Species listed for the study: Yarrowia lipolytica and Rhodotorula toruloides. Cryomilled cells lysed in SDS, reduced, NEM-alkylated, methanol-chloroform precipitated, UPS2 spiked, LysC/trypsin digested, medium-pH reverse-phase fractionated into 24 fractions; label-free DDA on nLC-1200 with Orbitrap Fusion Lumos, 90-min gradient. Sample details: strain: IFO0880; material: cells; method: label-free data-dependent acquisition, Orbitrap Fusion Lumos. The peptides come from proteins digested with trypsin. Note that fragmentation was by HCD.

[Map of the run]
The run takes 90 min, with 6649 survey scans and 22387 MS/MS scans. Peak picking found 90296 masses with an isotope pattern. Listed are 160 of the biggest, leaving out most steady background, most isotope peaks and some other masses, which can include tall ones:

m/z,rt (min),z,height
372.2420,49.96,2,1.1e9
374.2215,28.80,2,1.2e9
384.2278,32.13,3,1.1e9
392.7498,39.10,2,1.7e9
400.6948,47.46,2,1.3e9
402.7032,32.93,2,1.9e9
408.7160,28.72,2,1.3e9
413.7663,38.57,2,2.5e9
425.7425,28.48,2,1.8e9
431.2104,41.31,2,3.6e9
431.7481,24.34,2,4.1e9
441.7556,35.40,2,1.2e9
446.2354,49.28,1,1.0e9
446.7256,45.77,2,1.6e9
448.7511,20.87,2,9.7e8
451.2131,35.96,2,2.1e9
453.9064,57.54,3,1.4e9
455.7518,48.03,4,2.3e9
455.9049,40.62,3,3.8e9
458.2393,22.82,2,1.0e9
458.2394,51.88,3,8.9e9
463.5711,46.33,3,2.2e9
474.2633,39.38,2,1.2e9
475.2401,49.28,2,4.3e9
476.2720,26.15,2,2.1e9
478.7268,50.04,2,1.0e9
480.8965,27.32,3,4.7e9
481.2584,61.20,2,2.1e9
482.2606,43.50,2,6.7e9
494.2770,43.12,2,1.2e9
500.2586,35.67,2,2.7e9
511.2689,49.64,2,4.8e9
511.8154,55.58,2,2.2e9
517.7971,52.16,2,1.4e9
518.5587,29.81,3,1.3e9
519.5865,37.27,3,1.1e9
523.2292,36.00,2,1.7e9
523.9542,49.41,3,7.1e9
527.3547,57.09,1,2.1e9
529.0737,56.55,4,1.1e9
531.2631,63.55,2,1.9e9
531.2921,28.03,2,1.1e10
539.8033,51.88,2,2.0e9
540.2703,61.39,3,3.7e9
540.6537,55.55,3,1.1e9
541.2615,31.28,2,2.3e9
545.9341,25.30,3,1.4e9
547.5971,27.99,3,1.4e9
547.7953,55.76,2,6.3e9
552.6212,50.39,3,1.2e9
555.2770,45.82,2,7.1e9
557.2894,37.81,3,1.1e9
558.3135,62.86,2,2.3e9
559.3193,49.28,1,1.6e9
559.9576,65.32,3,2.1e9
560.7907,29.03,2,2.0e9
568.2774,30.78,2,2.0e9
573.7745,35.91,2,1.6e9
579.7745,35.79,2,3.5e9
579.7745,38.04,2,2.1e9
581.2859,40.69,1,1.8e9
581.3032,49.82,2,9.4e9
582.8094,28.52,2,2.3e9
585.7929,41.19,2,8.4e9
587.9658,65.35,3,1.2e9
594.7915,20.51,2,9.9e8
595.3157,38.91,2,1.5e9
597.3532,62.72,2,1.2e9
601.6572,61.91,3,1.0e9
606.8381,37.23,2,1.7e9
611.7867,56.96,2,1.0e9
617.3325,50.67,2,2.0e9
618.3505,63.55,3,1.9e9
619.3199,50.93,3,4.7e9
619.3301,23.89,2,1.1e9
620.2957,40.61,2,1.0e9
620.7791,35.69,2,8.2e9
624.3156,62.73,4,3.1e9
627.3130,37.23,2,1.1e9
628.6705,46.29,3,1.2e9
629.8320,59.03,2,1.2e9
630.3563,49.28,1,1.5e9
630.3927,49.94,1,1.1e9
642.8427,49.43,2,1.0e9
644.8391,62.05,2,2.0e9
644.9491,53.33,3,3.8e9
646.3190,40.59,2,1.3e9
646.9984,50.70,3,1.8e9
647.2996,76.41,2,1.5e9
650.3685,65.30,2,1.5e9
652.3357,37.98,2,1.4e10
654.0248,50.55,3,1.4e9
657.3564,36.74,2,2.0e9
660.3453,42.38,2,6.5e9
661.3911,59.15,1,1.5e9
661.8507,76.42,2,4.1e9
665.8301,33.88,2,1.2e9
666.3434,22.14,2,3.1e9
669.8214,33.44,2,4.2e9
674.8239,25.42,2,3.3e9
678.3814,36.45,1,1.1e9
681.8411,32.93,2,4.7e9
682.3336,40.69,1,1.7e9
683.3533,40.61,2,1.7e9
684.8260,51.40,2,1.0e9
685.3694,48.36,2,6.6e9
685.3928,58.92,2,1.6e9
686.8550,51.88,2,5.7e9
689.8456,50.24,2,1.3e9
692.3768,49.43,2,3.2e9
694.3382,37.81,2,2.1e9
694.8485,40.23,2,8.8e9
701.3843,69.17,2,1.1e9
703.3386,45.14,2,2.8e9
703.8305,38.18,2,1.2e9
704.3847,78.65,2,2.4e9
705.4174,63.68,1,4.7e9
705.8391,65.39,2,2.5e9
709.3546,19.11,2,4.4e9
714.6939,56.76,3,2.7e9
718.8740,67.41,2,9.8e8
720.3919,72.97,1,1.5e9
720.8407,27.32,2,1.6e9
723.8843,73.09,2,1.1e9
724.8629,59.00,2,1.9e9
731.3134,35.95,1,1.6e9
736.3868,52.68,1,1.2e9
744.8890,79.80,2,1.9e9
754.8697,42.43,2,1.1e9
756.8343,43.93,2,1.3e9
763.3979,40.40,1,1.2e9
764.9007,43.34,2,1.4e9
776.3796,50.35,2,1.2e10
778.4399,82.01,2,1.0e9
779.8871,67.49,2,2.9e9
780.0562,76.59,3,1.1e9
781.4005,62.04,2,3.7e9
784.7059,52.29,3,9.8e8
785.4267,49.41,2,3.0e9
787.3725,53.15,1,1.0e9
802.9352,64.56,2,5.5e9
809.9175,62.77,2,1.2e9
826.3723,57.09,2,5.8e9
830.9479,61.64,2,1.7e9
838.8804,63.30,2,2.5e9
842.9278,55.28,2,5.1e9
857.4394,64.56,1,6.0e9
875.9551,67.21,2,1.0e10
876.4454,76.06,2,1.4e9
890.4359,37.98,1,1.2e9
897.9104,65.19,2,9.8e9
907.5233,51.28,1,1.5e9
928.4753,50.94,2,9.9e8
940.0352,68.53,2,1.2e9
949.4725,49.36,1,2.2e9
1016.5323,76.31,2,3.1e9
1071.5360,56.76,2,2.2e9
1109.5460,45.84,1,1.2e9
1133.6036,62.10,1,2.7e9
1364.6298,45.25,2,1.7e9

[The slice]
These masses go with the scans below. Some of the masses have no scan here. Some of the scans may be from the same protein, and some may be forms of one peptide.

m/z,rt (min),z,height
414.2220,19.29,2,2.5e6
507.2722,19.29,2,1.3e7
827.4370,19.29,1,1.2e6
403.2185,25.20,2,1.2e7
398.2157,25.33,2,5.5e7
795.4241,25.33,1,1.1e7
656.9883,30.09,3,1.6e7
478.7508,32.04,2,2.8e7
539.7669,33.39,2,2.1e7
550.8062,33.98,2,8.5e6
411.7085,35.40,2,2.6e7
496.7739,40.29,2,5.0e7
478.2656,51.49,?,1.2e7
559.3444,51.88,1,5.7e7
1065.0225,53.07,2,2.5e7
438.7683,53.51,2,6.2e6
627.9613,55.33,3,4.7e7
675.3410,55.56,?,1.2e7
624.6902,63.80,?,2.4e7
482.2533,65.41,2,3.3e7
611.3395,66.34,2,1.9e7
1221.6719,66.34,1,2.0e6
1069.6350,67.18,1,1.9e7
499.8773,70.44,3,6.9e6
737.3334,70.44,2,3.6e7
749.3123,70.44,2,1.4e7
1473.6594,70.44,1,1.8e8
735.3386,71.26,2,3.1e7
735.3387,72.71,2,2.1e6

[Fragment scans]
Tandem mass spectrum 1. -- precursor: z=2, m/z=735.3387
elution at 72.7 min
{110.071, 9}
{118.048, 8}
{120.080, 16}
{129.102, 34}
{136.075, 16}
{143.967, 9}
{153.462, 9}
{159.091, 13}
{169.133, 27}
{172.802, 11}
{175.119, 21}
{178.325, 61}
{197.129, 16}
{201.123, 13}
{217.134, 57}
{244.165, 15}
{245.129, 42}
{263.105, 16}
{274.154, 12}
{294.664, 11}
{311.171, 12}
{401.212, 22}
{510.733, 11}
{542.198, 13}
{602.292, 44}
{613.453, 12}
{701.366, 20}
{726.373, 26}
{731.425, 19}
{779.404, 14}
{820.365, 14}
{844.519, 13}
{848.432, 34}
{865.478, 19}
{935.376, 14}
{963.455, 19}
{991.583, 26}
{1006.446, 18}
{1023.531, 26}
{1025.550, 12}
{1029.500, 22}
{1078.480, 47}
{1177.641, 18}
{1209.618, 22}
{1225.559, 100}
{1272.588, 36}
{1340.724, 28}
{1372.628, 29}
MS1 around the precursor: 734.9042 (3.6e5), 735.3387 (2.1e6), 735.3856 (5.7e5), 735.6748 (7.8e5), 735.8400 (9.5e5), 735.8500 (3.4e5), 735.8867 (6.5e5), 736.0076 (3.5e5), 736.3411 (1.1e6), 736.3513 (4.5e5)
Match: PFFDDFVSNPER (confident, 99%)
Source protein: Nicotinate phosphoribosyltransferase (FGENESH: predicted gene_12.200, A0A0K3CKI7)
Fragment assignments: y10 1225.559; a2 217.134; y9 1078.480; y5 602.292; b2 245.129; y7 848.432; y11 1372.628; y3 401.212; y1 175.119; y6 701.366; y8 963.455; imm. F 120.080; internal FD 263.105

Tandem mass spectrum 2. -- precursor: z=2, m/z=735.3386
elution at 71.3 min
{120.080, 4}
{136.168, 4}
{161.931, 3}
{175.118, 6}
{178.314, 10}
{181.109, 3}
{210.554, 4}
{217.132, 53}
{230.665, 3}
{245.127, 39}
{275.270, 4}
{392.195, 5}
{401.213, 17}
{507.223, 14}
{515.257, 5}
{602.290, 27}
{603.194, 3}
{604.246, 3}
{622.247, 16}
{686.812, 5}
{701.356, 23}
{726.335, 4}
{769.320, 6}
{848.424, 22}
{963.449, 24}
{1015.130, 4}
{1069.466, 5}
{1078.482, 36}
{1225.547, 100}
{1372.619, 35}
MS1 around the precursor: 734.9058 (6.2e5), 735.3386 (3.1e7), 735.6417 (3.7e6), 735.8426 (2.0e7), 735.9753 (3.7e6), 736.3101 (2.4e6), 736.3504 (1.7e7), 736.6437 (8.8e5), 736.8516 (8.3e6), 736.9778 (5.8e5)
The same precursor as scan 1. Recurring here: scan 1's y3, y5, y6, y7, y8, y9, y10 and y11.
Match: PFFDDFVSNPER (confident, 99%)
Source protein: Nicotinate phosphoribosyltransferase (FGENESH: predicted gene_12.200, A0A0K3CKI7)
Fragment assignments: y10 1225.547; a2 217.132; b2 245.127; y9 1078.482; y11 1372.619; y5 602.290; y8 963.449; y6 701.356; y7 848.424; y3 401.213; b5 622.247; b4 507.223; y1 175.118; b6 769.320; b9 1069.466; b3 392.195; y11 2+ 686.812; y4 515.257; parent-H2O 2+ 726.335; imm. F 120.080; b5-H2O 604.246

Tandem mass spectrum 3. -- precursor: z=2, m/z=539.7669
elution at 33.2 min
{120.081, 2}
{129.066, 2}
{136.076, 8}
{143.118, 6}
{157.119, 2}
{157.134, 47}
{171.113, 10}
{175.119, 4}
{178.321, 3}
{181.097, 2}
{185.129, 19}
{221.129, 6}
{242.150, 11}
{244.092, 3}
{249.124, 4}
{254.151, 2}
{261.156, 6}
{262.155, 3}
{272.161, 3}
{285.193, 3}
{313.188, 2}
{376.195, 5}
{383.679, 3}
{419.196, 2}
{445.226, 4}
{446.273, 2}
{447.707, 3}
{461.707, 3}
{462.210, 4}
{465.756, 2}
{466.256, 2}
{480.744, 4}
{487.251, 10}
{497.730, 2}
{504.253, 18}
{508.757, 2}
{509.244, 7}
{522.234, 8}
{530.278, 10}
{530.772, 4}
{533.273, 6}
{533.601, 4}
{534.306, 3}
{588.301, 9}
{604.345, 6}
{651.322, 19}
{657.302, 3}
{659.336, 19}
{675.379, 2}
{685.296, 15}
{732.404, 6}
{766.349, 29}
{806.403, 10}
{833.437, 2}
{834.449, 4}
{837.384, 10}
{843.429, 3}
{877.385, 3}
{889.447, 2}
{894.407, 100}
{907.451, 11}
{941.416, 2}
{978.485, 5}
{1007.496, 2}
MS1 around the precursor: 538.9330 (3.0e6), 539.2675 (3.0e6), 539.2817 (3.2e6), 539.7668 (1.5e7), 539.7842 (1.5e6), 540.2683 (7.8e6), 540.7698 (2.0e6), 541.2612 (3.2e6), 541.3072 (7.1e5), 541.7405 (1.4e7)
Match: ALGADFQNSR (confident, 99%)
Source protein: D-lactate dehydratase (AAT19DRAFT_12381, A0A2T0AG24)
Fragment assignments: y8 894.407; a2 157.134; y6 766.349; y5 651.322; b2 185.129; y4 504.253; b3 242.150; y7 837.384; internal LG 171.113; internal LG-CO 143.118; y3 376.195; y1 175.119; y8 2+ 447.707; y8-NH3 877.385; y2 262.155; a4 285.193; y6 2+ 383.679; internal GAD 244.092; internal GA 129.066; imm. F 120.081; b4 313.188; y9 1007.496; y7 2+ 419.196

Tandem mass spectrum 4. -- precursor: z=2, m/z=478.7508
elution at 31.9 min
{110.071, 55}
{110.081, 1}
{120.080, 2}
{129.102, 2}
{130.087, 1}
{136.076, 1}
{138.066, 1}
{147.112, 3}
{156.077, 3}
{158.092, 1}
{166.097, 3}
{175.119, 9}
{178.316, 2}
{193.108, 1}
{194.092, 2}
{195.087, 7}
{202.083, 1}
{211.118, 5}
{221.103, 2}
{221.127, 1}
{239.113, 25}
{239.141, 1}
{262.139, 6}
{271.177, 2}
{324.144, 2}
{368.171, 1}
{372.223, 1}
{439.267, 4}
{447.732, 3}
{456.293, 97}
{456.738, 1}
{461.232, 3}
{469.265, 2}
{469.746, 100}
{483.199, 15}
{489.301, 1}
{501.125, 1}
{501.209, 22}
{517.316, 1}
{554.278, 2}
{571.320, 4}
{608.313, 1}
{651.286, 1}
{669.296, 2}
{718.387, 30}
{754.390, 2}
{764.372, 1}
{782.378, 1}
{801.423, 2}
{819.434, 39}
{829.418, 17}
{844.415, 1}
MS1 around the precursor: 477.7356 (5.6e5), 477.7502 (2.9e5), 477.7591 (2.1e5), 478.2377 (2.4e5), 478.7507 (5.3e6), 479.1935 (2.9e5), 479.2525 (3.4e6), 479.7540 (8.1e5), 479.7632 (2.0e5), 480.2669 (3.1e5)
Match: HTFDPALR (confident, 99%)
Source protein: Dopey, N-terminal-domain containing protein (FGENESH: predicted gene_2.245, A0A0K3C9K5)
Fragment assignments: parent-H2O 2+ 469.746; y4 456.293; imm. H 110.071; y7 819.434; y6 718.387; b2 239.113; b4 501.209; b4-H2O 483.199; y1 175.119; a2 211.118; y5 571.320; y4-NH3 439.267; a7 754.390; y7-H2O 801.423; b6 669.296; y2-NH3 271.177; imm. F 120.080; b2-H2O 221.103; b7-H2O 764.372; b3-H2O 368.171; y1-NH3 158.092; b6-H2O 651.286; b7 782.378

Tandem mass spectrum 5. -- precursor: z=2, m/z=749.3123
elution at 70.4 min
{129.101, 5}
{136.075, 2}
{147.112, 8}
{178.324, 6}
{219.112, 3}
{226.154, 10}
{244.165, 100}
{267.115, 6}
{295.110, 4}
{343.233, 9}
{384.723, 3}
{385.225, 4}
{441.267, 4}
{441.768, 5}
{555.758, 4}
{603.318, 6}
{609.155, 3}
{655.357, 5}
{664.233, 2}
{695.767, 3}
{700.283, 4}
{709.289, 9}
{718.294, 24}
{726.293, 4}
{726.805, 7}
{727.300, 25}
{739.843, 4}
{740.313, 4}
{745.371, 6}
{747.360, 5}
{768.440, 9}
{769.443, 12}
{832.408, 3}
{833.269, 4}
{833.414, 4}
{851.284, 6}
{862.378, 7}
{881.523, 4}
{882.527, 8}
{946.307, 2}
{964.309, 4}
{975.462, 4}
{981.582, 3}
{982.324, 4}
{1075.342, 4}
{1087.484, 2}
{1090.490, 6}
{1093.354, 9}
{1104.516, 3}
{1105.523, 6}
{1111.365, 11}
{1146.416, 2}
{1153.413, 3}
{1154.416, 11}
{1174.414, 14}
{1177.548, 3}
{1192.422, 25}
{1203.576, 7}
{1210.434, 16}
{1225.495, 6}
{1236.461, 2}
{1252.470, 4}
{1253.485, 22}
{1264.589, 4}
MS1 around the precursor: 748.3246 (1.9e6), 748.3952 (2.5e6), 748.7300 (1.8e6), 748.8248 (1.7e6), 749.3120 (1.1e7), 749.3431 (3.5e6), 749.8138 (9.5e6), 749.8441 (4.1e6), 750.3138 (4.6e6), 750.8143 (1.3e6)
Match: C(nem)DTPSLEMEVPK, carrying an aluminium ion in place of three protons (+23.958 Da) at an undetermined site (tentative, 40%); or anything else (tentative, 60%)
Source protein: Pyruvate dehydrogenase E1 component subunit alpha (RHTO0S_18e00540g, A0A061BKJ2), if the peptide is right
Fragment assignments: y2 244.165; y2-H2O 226.154; y3 343.233; y1 147.112; y5 603.318; y1-H2O 129.101; parent-H2O 2+ 740.313; b10-H2O 1236.461

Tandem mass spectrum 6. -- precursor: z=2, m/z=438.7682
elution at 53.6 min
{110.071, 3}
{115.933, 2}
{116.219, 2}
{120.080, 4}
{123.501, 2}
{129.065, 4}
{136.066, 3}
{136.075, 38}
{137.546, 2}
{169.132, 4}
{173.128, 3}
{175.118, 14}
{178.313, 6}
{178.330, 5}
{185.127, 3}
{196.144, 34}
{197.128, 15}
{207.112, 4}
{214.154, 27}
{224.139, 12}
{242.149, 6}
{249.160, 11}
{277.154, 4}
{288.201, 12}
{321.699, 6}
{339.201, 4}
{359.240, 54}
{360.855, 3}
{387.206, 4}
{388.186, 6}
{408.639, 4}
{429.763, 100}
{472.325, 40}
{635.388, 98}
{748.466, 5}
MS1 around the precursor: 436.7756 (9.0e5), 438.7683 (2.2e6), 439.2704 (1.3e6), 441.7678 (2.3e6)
Match: QIYLAIR (confident, 99%)
Source protein: Dopey, N-terminal-domain containing protein (FGENESH: predicted gene_2.245, A0A0K3C9K5)
Fragment assignments: parent-H2O 2+ 429.763; y5 635.388; y3 359.240; y4 472.325; imm. Y 136.075; a2 214.154; y1 175.118; b2-H2O 224.139; y2 288.201; internal IY-CO 249.160; b2 242.149; b3-NH3 388.186; y6 748.466; b3-H2O 387.206; internal IY 277.154; internal LA 185.127

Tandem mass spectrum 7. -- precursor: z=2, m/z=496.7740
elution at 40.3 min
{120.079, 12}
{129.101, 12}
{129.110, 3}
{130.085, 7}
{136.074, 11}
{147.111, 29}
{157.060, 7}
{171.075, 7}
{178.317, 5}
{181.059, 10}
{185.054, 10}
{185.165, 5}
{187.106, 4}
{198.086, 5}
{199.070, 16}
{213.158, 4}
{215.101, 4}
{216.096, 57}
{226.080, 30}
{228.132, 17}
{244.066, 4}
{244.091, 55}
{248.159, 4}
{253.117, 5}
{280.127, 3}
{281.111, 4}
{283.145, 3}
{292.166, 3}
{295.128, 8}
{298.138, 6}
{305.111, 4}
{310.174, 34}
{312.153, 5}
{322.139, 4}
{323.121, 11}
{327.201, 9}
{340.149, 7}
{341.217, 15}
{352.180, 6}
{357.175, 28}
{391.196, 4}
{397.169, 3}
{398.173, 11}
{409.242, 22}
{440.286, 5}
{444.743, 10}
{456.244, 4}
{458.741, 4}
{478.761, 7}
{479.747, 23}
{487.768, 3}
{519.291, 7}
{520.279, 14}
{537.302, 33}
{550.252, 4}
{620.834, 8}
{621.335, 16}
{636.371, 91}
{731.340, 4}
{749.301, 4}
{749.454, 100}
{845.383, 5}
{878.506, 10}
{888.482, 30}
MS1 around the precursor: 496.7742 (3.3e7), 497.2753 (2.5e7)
Match: N(deam)QLVQVYK (leaning, 70%); or NQ(deam)LVQVYK (doubtful, 30%)
These differ only in where the modification sits.
Source protein: Pyruvate dehydrogenase E1 component subunit alpha (RHTO0S_18e00540g, A0A061BKJ2)
Fragment assignments (best match): y6 749.454; y5 636.371; a2 216.096; b2 244.091; y2 310.174; y4 537.302; b2-H2O 226.080; y1 147.111; b3 357.175; y3 409.242; internal VQ 228.132; internal QLV 341.217; y4-NH3 520.279; y1-H2O 129.101; imm. Y 136.074; internal VQV 327.201; y4-H2O 519.291; y1-NH3 130.085; b3-NH3 340.149; internal LVQV 440.286; internal LV-CO 185.165; internal QVY 391.196; internal LV 213.158; b4 456.244; parent-H2O 2+ 487.768; y2-H2O 292.166

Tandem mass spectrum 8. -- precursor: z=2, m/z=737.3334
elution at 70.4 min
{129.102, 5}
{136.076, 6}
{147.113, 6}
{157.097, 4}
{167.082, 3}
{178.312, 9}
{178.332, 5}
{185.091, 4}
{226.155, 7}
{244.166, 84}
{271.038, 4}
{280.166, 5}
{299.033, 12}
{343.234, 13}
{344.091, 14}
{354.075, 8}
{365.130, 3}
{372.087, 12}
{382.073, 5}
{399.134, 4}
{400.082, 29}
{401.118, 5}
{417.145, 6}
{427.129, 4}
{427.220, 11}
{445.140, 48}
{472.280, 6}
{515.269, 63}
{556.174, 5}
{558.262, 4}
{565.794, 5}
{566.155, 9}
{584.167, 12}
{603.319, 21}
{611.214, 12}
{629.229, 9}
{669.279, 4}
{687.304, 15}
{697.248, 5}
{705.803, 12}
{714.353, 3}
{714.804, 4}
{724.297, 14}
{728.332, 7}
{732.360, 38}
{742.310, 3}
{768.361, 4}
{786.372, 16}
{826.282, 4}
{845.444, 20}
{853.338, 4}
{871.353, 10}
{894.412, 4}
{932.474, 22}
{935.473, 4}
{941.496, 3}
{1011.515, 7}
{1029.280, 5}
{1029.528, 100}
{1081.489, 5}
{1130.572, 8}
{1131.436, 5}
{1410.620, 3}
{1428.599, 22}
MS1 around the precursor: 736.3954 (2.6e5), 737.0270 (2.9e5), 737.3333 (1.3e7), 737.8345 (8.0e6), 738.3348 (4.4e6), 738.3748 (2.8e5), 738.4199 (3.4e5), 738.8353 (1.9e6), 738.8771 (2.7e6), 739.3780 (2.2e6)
Match: C(nem)DTPSLEMEVPK (confident, 99%)
Source protein: Pyruvate dehydrogenase E1 component subunit alpha (RHTO0S_18e00540g, A0A061BKJ2)
Fragment assignments: y9 1029.528; y2 244.166; y9 2+ 515.269; b3 445.140; y6 732.360; y8 932.474; y5 603.319; y7 845.444; internal PSLEME 687.304; b6-H2O 724.297; b2 344.091; y3 343.234; b5-H2O 611.214; internal PSLE 427.220; b7 871.353; b5 629.229; y10 1130.572; y2-H2O 226.155; parent-H2O 2+ 728.332; y9-H2O 1011.515; y4 472.280; y1 147.113; a3 417.145; b9 1131.436; y10 2+ 565.794; y1-H2O 129.102; internal PSLEM 558.262; b3-H2O 427.129; internal PS 185.091; b7-H2O 853.338; internal PS-CO 157.097; y6-H2O 714.353; internal PS-H2O 167.082; b6 742.310

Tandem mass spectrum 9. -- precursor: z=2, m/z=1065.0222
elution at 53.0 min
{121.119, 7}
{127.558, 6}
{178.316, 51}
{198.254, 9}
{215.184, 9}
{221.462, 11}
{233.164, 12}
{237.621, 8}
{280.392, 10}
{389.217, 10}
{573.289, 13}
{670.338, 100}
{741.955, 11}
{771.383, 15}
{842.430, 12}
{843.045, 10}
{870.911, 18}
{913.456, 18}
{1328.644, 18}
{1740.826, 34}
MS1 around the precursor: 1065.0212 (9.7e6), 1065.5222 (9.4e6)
Match: unknown

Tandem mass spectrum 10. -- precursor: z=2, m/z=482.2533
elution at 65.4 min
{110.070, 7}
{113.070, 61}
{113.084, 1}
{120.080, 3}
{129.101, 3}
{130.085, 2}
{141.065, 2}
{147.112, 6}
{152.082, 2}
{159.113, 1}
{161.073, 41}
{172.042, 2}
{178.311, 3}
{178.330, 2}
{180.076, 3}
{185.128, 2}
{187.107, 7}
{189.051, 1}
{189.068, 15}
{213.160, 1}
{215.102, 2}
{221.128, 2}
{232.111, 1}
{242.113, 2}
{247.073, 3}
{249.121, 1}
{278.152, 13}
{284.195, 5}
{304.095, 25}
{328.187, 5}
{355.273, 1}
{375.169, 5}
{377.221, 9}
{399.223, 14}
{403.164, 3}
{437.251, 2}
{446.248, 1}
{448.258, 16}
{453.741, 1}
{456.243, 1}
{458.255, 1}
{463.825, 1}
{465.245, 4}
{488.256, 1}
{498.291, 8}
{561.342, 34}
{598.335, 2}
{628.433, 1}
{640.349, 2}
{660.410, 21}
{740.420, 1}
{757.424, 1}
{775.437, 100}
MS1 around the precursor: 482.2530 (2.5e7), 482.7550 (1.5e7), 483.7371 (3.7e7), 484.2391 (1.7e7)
Match: GMDVLAVMK (confident, 99%)
Source protein: Pyruvate dehydrogenase E1 component subunit alpha (RHTO0S_18e00540g, A0A061BKJ2)
Fragment assignments: y7 775.437; a2 161.073; y5 561.342; b3 304.095; y6 660.410; y4 448.258; b2 189.068; internal DVLA 399.223; y2 278.152; y3 377.221; internal DV-CO 187.107; y1 147.112; a4 375.169; internal VLA 284.195; internal DVL 328.187; b4 403.164; internal MD 247.073; y1-H2O 129.101; y1-NH3 130.085; internal DV 215.102; internal LA 185.128; y8 2+ 453.741; y7-H2O 757.424; internal VL 213.160

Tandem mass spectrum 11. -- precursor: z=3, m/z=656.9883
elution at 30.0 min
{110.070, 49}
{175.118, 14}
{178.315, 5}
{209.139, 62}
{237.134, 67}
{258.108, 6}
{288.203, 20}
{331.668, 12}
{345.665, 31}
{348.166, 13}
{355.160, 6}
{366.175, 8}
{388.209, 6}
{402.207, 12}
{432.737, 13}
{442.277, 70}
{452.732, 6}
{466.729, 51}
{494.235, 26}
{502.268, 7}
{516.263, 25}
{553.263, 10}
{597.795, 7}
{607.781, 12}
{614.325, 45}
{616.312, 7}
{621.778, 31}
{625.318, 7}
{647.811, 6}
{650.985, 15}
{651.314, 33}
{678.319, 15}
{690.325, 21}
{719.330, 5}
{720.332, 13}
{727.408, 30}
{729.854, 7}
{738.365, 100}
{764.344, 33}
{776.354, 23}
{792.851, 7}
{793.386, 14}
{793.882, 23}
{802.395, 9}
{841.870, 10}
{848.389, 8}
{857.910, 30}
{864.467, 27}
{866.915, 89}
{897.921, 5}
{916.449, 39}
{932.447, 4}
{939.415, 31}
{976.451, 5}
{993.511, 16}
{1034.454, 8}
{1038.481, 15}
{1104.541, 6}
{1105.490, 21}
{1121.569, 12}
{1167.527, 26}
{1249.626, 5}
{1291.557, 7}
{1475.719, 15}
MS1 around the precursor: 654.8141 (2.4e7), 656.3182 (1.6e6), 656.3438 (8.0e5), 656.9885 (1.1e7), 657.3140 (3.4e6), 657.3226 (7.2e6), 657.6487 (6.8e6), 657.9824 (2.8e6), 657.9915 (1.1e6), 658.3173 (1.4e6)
Match: HVEQPEQQEHLGDGPIR (confident, 99%)
Source protein: Nicotinate phosphoribosyltransferase (FGENESH: predicted gene_12.200, A0A0K3CKI7)
Fragment assignments: y13 2+ 738.365; y15 2+ 866.915; y4 442.277; b2 237.134; a2 209.139; imm. H 110.070; y6 614.325; y16 2+ 916.449; parent-NH3 3+ 651.314; b13 2+ 764.344; b10 2+ 621.778; y15-H2O 2+ 857.910; y7 727.408; y8 864.467; b4 494.235; y14-NH3 2+ 793.882; b9 1105.490; y2 288.203; y9 993.511; parent-H2O 3+ 650.985; b11 2+ 678.319; y13 1475.719; y1 175.118; y14-H2O 2+ 793.386; b6 720.332; y8 2+ 432.737; b3-H2O 348.166; y10 1121.569; y14 2+ 802.395; b3 366.175; b7 848.389; y11 2+ 625.318; y11-H2O 2+ 616.312; b14 2+ 792.851; y13-NH3 2+ 729.854; internal EQP 355.160; y10-NH3 1104.541; internal EQ 258.108; y11 1249.626; b16 2+ 897.921; b8 976.451
Likely interfering peptide: RHMQHIEVYGSDNDLR (3+, m/z 657.31): b4 553.263; b5 690.325; y6 719.330; y7 776.354; b7 932.447; y8 939.415; y9 1038.481; y10 1167.527

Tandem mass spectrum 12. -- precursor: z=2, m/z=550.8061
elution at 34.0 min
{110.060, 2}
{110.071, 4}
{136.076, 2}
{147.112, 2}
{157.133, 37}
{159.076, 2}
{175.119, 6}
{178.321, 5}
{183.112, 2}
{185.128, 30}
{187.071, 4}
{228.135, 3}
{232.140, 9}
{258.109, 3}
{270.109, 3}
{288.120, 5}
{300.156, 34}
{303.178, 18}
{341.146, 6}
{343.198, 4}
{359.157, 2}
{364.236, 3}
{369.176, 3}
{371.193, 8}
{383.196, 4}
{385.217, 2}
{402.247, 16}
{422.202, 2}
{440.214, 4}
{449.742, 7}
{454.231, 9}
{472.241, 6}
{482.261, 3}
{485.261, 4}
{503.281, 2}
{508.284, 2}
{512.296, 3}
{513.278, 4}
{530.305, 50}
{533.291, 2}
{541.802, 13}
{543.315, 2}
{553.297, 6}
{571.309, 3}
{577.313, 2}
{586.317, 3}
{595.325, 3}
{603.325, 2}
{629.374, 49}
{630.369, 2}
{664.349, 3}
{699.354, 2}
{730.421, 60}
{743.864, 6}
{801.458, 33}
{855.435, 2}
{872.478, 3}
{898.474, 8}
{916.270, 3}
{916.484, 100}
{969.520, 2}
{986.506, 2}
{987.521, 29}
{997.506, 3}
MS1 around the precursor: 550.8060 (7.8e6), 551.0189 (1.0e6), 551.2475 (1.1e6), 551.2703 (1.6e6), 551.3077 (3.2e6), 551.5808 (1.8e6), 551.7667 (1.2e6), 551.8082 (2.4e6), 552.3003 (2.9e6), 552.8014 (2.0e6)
Match: LADATVQVAGR (confident, 99%)
Source protein: Dopey, N-terminal-domain containing protein (FGENESH: predicted gene_2.245, A0A0K3C9K5)
Fragment assignments: y9 916.484; y7 730.421; y5 530.305; y6 629.374; a2 157.133; b3 300.156; y8 801.458; b2 185.128; y10 987.521; y3 303.178; y4 402.247; parent-H2O 2+ 541.802; b5-H2O 454.231; y2 232.140; b4 371.193; y9-H2O 898.474; y9-H2O 2+ 449.742; b5 472.241; y1 175.119; b6-H2O 553.297; internal DAT 288.120; y5-NH3 513.278; a4 343.198; y10-H2O 2+ 485.261; internal AD 187.071; internal DAT-H2O 270.109; b6 571.309; internal ADA 258.109; internal VQ 228.135; y10-H2O 969.520; internal AD-CO 159.076; a6 543.315; internal ADAT 359.157; y4-NH3 385.217

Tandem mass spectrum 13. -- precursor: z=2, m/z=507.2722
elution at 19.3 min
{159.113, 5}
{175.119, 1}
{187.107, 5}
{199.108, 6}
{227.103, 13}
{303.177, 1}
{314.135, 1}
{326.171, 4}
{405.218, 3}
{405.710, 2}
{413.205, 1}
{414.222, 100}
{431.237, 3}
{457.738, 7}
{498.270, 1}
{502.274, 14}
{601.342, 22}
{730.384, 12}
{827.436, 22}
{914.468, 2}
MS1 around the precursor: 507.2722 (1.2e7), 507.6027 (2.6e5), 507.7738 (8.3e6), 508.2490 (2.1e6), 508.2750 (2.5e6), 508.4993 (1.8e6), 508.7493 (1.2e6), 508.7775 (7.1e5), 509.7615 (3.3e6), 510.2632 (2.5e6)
Match: VSPEVAQQR (confident, 99%)
Source protein: Thymidylate kinase (RHTO0S_07e05006g, A0A061B056)
Fragment assignments: y7 2+ 414.222; y5 601.342; y7 827.436; y4 502.274; internal PE 227.103; y6 730.384; y8 2+ 457.738; internal PE-CO 199.108; a2 159.113; b2 187.107; internal PEV 326.171; y3 431.237; y7-H2O 2+ 405.218; y8 914.468; y7-NH3 2+ 405.710; y1 175.119; y2 303.177; parent-H2O 2+ 498.270; b4 413.205; internal SPE 314.135

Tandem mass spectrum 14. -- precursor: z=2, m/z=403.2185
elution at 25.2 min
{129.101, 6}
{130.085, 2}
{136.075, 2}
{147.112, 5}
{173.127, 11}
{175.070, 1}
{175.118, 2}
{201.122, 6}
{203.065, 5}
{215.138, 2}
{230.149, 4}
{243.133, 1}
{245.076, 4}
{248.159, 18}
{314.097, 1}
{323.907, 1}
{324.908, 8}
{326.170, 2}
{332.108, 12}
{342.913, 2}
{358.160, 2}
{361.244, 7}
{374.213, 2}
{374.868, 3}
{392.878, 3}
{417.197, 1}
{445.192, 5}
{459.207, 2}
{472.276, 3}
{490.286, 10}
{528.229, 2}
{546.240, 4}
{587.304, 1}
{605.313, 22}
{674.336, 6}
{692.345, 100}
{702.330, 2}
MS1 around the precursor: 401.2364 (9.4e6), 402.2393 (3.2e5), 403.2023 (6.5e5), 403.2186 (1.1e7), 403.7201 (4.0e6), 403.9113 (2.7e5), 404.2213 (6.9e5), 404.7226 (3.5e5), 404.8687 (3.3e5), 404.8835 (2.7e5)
Match: ISDELTK (confident, 99%)
Source protein: Nicotinate phosphoribosyltransferase (FGENESH: predicted gene_12.200, A0A0K3CKI7)
Fragment assignments: y6 692.345; y5 605.313; y2 248.159; internal SDE 332.108; a2 173.127; y4 490.286; y3 361.244; b2 201.122; y1-H2O 129.101; y6-H2O 674.336; b4 445.192; internal SD 203.065; y1 147.112; internal DE 245.076; y2-H2O 230.149; y4-H2O 472.276; internal DEL 358.160; y1-NH3 130.085; internal LT 215.138; internal DELT 459.207; a4 417.197; internal EL 243.133; internal SD-CO 175.070; internal SDE-H2O 314.097; y5-H2O 587.304

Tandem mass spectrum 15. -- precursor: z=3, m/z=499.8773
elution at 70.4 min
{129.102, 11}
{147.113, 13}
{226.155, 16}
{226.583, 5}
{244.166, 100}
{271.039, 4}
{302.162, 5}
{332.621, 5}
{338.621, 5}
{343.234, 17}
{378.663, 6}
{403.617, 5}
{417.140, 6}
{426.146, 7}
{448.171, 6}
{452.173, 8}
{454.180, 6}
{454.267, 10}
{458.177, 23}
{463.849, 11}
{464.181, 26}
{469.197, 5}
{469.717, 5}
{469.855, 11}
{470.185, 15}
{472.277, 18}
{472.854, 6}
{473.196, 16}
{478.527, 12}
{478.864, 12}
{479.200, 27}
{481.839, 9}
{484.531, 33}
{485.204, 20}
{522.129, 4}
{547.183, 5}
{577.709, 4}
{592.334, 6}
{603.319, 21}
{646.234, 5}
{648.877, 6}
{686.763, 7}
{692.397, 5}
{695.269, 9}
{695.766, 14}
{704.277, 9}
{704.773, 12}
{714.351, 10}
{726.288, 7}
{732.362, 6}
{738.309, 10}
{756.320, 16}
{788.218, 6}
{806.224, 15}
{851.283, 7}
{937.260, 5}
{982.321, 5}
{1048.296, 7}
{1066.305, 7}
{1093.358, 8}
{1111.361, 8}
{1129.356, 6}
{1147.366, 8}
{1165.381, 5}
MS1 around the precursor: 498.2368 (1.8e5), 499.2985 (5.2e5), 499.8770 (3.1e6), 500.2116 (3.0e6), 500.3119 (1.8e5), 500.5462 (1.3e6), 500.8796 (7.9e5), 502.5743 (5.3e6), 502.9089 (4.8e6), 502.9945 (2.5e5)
Relative to scan 8, the neutral mass is about 23.96 Da heavier. Recurring here: that scan's y1, y2, y3, y4 and y5. Moved by the same mass: that scan's y6 to 756.320.
Match: C(nem)DTPSLEMEVPK with an aluminium ion in place of three protons (+23.958 Da) (unlocalised) (fairly confident, 90%)
Source protein: Pyruvate dehydrogenase E1 component subunit alpha (RHTO0S_18e00540g, A0A061BKJ2)
Fragment assignments: y2 244.166; y5 603.319; y4 472.277; y3 343.234; y2-H2O 226.155; y6 756.320; y1 147.113; y1-H2O 129.102; y6-H2O 738.309; y4-H2O 454.267; a3 417.140; y6 2+ 378.663; y8-H2O 2+ 469.717; y5 2+ 302.162

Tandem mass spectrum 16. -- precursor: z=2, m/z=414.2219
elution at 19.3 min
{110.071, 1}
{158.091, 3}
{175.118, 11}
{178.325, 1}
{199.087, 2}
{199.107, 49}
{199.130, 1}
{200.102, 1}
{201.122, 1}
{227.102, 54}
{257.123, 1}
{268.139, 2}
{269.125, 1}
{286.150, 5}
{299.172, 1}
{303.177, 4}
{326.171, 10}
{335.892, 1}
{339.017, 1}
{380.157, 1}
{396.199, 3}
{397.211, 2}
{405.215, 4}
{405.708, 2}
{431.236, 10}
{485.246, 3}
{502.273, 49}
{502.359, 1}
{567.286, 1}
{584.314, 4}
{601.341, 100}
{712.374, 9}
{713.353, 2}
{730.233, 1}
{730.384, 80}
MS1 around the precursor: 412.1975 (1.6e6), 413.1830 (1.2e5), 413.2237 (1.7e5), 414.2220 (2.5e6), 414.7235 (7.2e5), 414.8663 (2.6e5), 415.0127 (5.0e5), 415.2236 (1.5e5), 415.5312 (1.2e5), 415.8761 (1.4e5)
Relative to scan 13, this peptide measures about 186.10 Da lighter. The two peak together, so the shorter may have broken off the longer in the ion source. The peaks in common include scan 13's y1, y2, y3, y4, y5 and y6. Shifted by that mass: that scan's b4 to 227.102 (b2 here).
Match: PEVAQQR (confident, 99%)
Source protein: Thymidylate kinase (RHTO0S_07e05006g, A0A061B056)
Fragment assignments: y5 601.341; y6 730.384; b2 227.102; y4 502.273; a2 199.107; y1 175.118; y3 431.236; b3 326.171; y6-H2O 712.374; y2-NH3 286.150; y2 303.177; y5-NH3 584.314; parent-H2O 2+ 405.215; y1-NH3 158.091; y4-NH3 485.246; y6-NH3 713.353; parent-NH3 2+ 405.708; b4 397.211; internal AQ 200.102; internal QQ 257.123; internal VAQ 299.172

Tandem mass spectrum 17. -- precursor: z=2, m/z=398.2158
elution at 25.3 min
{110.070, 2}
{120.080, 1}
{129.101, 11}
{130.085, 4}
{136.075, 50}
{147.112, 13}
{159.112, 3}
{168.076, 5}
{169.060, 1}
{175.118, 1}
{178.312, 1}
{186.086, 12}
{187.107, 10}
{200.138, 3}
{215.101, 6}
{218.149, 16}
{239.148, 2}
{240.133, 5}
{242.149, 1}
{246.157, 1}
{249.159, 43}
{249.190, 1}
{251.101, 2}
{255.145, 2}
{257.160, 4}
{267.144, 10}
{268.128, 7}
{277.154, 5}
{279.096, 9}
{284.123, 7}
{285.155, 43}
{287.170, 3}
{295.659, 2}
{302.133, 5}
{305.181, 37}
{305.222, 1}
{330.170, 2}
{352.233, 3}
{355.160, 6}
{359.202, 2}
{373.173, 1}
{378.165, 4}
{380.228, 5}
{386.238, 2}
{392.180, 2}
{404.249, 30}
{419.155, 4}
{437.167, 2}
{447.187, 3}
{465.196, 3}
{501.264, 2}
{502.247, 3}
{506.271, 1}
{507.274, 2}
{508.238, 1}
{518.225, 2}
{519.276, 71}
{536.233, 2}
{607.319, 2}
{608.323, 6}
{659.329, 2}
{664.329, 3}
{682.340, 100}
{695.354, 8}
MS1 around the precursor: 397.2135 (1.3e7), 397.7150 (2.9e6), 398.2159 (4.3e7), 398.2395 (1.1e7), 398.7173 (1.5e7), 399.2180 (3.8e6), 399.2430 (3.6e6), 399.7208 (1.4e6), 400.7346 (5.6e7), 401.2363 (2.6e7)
Match: IYDVSAK (confident, 99%)
Source protein: Cytochrome b5 heme-binding domain-containing protein (FGENESH: predicted gene_16.139, A0A0K3CRC4)
Fragment assignments: y6 682.340; y5 519.276; imm. Y 136.075; a2 249.159; y3 305.181; y4 404.249; y2 218.149; y1 147.112; y1-H2O 129.101; internal VS 187.107; internal YD 279.096; internal DVS-H2O 284.123; internal DV 215.101; b2 277.154; internal DVS 302.133; y1-NH3 130.085; internal YDV 378.165; y3-H2O 287.170; y6-H2O 664.329; y2-H2O 200.138; internal YDVS 465.196; y5-NH3 502.247; internal VS-CO 159.112; y4-H2O 386.238; b3 392.180; internal YD-CO 251.101; y5-H2O 501.264; internal DVSA 373.173

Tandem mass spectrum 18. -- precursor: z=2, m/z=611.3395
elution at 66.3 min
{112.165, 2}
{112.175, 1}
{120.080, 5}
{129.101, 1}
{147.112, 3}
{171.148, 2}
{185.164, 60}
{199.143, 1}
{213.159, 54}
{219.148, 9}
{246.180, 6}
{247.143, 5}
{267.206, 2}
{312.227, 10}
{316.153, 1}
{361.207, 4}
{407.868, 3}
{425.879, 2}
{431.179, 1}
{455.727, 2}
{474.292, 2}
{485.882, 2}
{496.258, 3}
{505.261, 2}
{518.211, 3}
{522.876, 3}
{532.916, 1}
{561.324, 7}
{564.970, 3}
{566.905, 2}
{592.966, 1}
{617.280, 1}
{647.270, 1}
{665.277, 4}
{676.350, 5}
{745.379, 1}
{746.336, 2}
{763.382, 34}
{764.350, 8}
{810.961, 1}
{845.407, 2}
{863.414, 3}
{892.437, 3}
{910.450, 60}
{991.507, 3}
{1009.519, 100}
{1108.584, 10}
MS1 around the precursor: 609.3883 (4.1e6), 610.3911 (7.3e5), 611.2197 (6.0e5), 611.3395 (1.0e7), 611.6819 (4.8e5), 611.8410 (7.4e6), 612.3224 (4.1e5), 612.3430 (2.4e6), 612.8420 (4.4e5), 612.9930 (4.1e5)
Match: IVVFSDSLDVK (confident, 99%)
Source protein: Nicotinate phosphoribosyltransferase (FGENESH: predicted gene_12.200, A0A0K3CKI7)
Fragment assignments: y9 1009.519; y8 910.450; a2 185.164; b2 213.159; y7 763.382; b3 312.227; y10 1108.584; internal VF-CO 219.148; y5 561.324; y2 246.180; y6 676.350; internal VF 247.143; imm. F 120.080; y3 361.207; y9-H2O 2+ 496.258; y8-H2O 892.437; y1 147.112; y9-H2O 991.507; internal VV-CO 171.148; y9 2+ 505.261; y8 2+ 455.727; y4 474.292; internal VV 199.143; y1-H2O 129.101; y7-H2O 745.379; internal DSLD 431.179

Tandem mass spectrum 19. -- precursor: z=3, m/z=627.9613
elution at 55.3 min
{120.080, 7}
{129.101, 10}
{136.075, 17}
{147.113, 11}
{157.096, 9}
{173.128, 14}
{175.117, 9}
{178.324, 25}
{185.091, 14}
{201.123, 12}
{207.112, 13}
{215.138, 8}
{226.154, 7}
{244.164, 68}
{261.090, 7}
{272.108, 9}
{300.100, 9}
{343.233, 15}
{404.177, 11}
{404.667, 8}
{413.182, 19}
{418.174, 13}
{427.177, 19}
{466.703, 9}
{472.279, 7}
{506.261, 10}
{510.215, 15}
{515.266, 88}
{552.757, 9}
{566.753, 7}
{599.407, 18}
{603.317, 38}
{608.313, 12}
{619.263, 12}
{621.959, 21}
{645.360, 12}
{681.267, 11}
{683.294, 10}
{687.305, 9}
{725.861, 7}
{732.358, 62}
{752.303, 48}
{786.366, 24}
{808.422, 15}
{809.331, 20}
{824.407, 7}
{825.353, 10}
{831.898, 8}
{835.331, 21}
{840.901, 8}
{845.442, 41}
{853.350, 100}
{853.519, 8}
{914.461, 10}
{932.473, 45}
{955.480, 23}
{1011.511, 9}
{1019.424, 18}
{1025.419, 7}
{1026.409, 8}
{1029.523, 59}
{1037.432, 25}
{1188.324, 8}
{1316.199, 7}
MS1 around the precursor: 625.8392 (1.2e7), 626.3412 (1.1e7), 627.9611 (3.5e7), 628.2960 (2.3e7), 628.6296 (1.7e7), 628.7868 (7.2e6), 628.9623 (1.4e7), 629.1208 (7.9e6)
Match: AYRC(nem)DTP(ox)SLEMEVPK at M+2 (confident, 98%)
Source protein: Pyruvate dehydrogenase E1 component subunit alpha (RHTO0S_18e00540g, A0A061BKJ2)
Fragment assignments: y2 244.164; y6 732.358; y8 932.473; y7 845.442; y5 603.317; b6 835.331; imm. Y 136.075; y3 343.233; a2 207.112; b6 2+ 418.174; b4 619.263; y1 147.113; y8-H2O 914.461; y1-H2O 129.101; y2-H2O 226.154; y4 472.279

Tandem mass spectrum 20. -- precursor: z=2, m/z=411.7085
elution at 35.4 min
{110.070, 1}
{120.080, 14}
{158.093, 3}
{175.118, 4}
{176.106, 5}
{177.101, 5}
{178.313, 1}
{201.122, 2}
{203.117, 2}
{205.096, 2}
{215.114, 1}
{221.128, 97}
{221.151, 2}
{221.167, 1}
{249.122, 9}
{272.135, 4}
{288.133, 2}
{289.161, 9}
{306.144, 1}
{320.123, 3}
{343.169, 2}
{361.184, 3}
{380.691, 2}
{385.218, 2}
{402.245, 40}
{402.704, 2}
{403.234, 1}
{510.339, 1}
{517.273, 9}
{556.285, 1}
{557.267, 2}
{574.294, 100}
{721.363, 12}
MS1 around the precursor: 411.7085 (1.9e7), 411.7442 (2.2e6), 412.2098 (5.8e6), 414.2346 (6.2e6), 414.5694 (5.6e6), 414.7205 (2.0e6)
Match: TFGDLGGR (confident, 99%)
Source protein: Amino acid transporter transmembrane domain-containing protein (FGENESH: predicted gene_4.82, A0A0K3CD17)
Fragment assignments: y6 574.294; a2 221.128; y4 402.245; imm. F 120.080; y7 721.363; y5 517.273; b2 249.122; y3 289.161; internal FG-CO 177.101; y1 175.118; y3-NH3 272.135; y1-NH3 158.093; y7 2+ 361.184; internal FGD 320.123; y6-NH3 557.267; y4-NH3 385.218; internal FG 205.096; parent-H2O 2+ 402.704; b3-H2O 288.133; y6-H2O 556.285; b3 306.144; y2-NH3 215.114

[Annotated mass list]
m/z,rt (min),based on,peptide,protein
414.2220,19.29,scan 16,PEVAQQR,Thymidylate kinase (A0A061B056)
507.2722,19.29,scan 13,VSPEVAQQR,Thymidylate kinase (A0A061B056)
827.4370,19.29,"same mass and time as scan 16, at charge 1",PEVAQQR,Thymidylate kinase (A0A061B056)
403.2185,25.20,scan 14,ISDELTK,Nicotinate phosphoribosyltransferase (A0A0K3CKI7)
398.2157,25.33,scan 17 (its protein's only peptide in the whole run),IYDVSAK,Cytochrome b5 heme-binding domain-containing protein (A0A0K3CRC4) (rests on one peptide)
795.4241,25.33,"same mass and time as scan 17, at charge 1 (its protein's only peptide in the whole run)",IYDVSAK,Cytochrome b5 heme-binding domain-containing protein (A0A0K3CRC4) (rests on one peptide)
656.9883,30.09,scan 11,HVEQPEQQEHLGDGPIR,Nicotinate phosphoribosyltransferase (A0A0K3CKI7)
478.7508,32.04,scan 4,HTFDPALR,"Dopey, N-terminal-domain containing protein (A0A0K3C9K5)"
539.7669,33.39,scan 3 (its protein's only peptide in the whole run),ALGADFQNSR,D-lactate dehydratase (A0A2T0AG24) (rests on one peptide)
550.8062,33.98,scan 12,LADATVQVAGR,"Dopey, N-terminal-domain containing protein (A0A0K3C9K5)"
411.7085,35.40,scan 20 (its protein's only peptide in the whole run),TFGDLGGR,Amino acid transporter transmembrane domain-containing protein (A0A0K3CD17) (rests on one peptide)
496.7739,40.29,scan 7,N(deam)QLVQVYK (site uncertain),Pyruvate dehydrogenase E1 component subunit alpha (A0A061BKJ2)
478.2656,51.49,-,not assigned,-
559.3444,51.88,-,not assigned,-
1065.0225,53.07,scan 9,not assigned,-
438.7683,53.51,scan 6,QIYLAIR,"Dopey, N-terminal-domain containing protein (A0A0K3C9K5)"
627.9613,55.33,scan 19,AYRC(nem)DTP(ox)SLEMEVPK at M+2,Pyruvate dehydrogenase E1 component subunit alpha (A0A061BKJ2)
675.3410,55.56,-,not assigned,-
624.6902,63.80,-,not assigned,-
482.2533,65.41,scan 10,GMDVLAVMK,Pyruvate dehydrogenase E1 component subunit alpha (A0A061BKJ2)
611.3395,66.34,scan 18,IVVFSDSLDVK,Nicotinate phosphoribosyltransferase (A0A0K3CKI7)
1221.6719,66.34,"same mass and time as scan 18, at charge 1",IVVFSDSLDVK,Nicotinate phosphoribosyltransferase (A0A0K3CKI7)
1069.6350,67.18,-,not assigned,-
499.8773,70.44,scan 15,C(nem)DTPSLEMEVPK with an aluminium ion in place of three protons (+23.958 Da) (unlocalised),Pyruvate dehydrogenase E1 component subunit alpha (A0A061BKJ2)
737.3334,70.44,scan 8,C(nem)DTPSLEMEVPK,Pyruvate dehydrogenase E1 component subunit alpha (A0A061BKJ2)
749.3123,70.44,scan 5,C(nem)DTPSLEMEVPK with an aluminium ion in place of three protons (+23.958 Da) (unlocalised) (only a guess),"Pyruvate dehydrogenase E1 component subunit alpha (A0A061BKJ2), if the peptide is right"
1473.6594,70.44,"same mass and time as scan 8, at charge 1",C(nem)DTPSLEMEVPK,Pyruvate dehydrogenase E1 component subunit alpha (A0A061BKJ2)
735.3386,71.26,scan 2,PFFDDFVSNPER,Nicotinate phosphoribosyltransferase (A0A0K3CKI7)
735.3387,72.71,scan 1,PFFDDFVSNPER,Nicotinate phosphoribosyltransferase (A0A0K3CKI7)

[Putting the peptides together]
- Scans 1, 2, 11, 14 and 18: 4 peptides of Nicotinate phosphoribosyltransferase (FGENESH: predicted gene_12.200, A0A0K3CKI7). These scans cover residues 286-297, 333-343, 373-389 and 415-421 of its 454 residues.
- Scans 4, 6 and 12: 3 peptides of Dopey, N-terminal-domain containing protein (FGENESH: predicted gene_2.245, A0A0K3C9K5). These scans cover residues 476-482, 919-926 and 1437-1447 of its 1877 residues.
- Scans 7, 8, 10, 15 and 19: 4 peptides of Pyruvate dehydrogenase E1 component subunit alpha (RHTO0S_18e00540g, A0A061BKJ2). These scans cover residues 53-75 and 267-275 of its 429 residues. Scan 5 may belong here too.
- Scans 13 and 16: 2 peptides of Thymidylate kinase (RHTO0S_07e05006g, A0A061B056). These scans cover residues 141-149 of its 228 residues.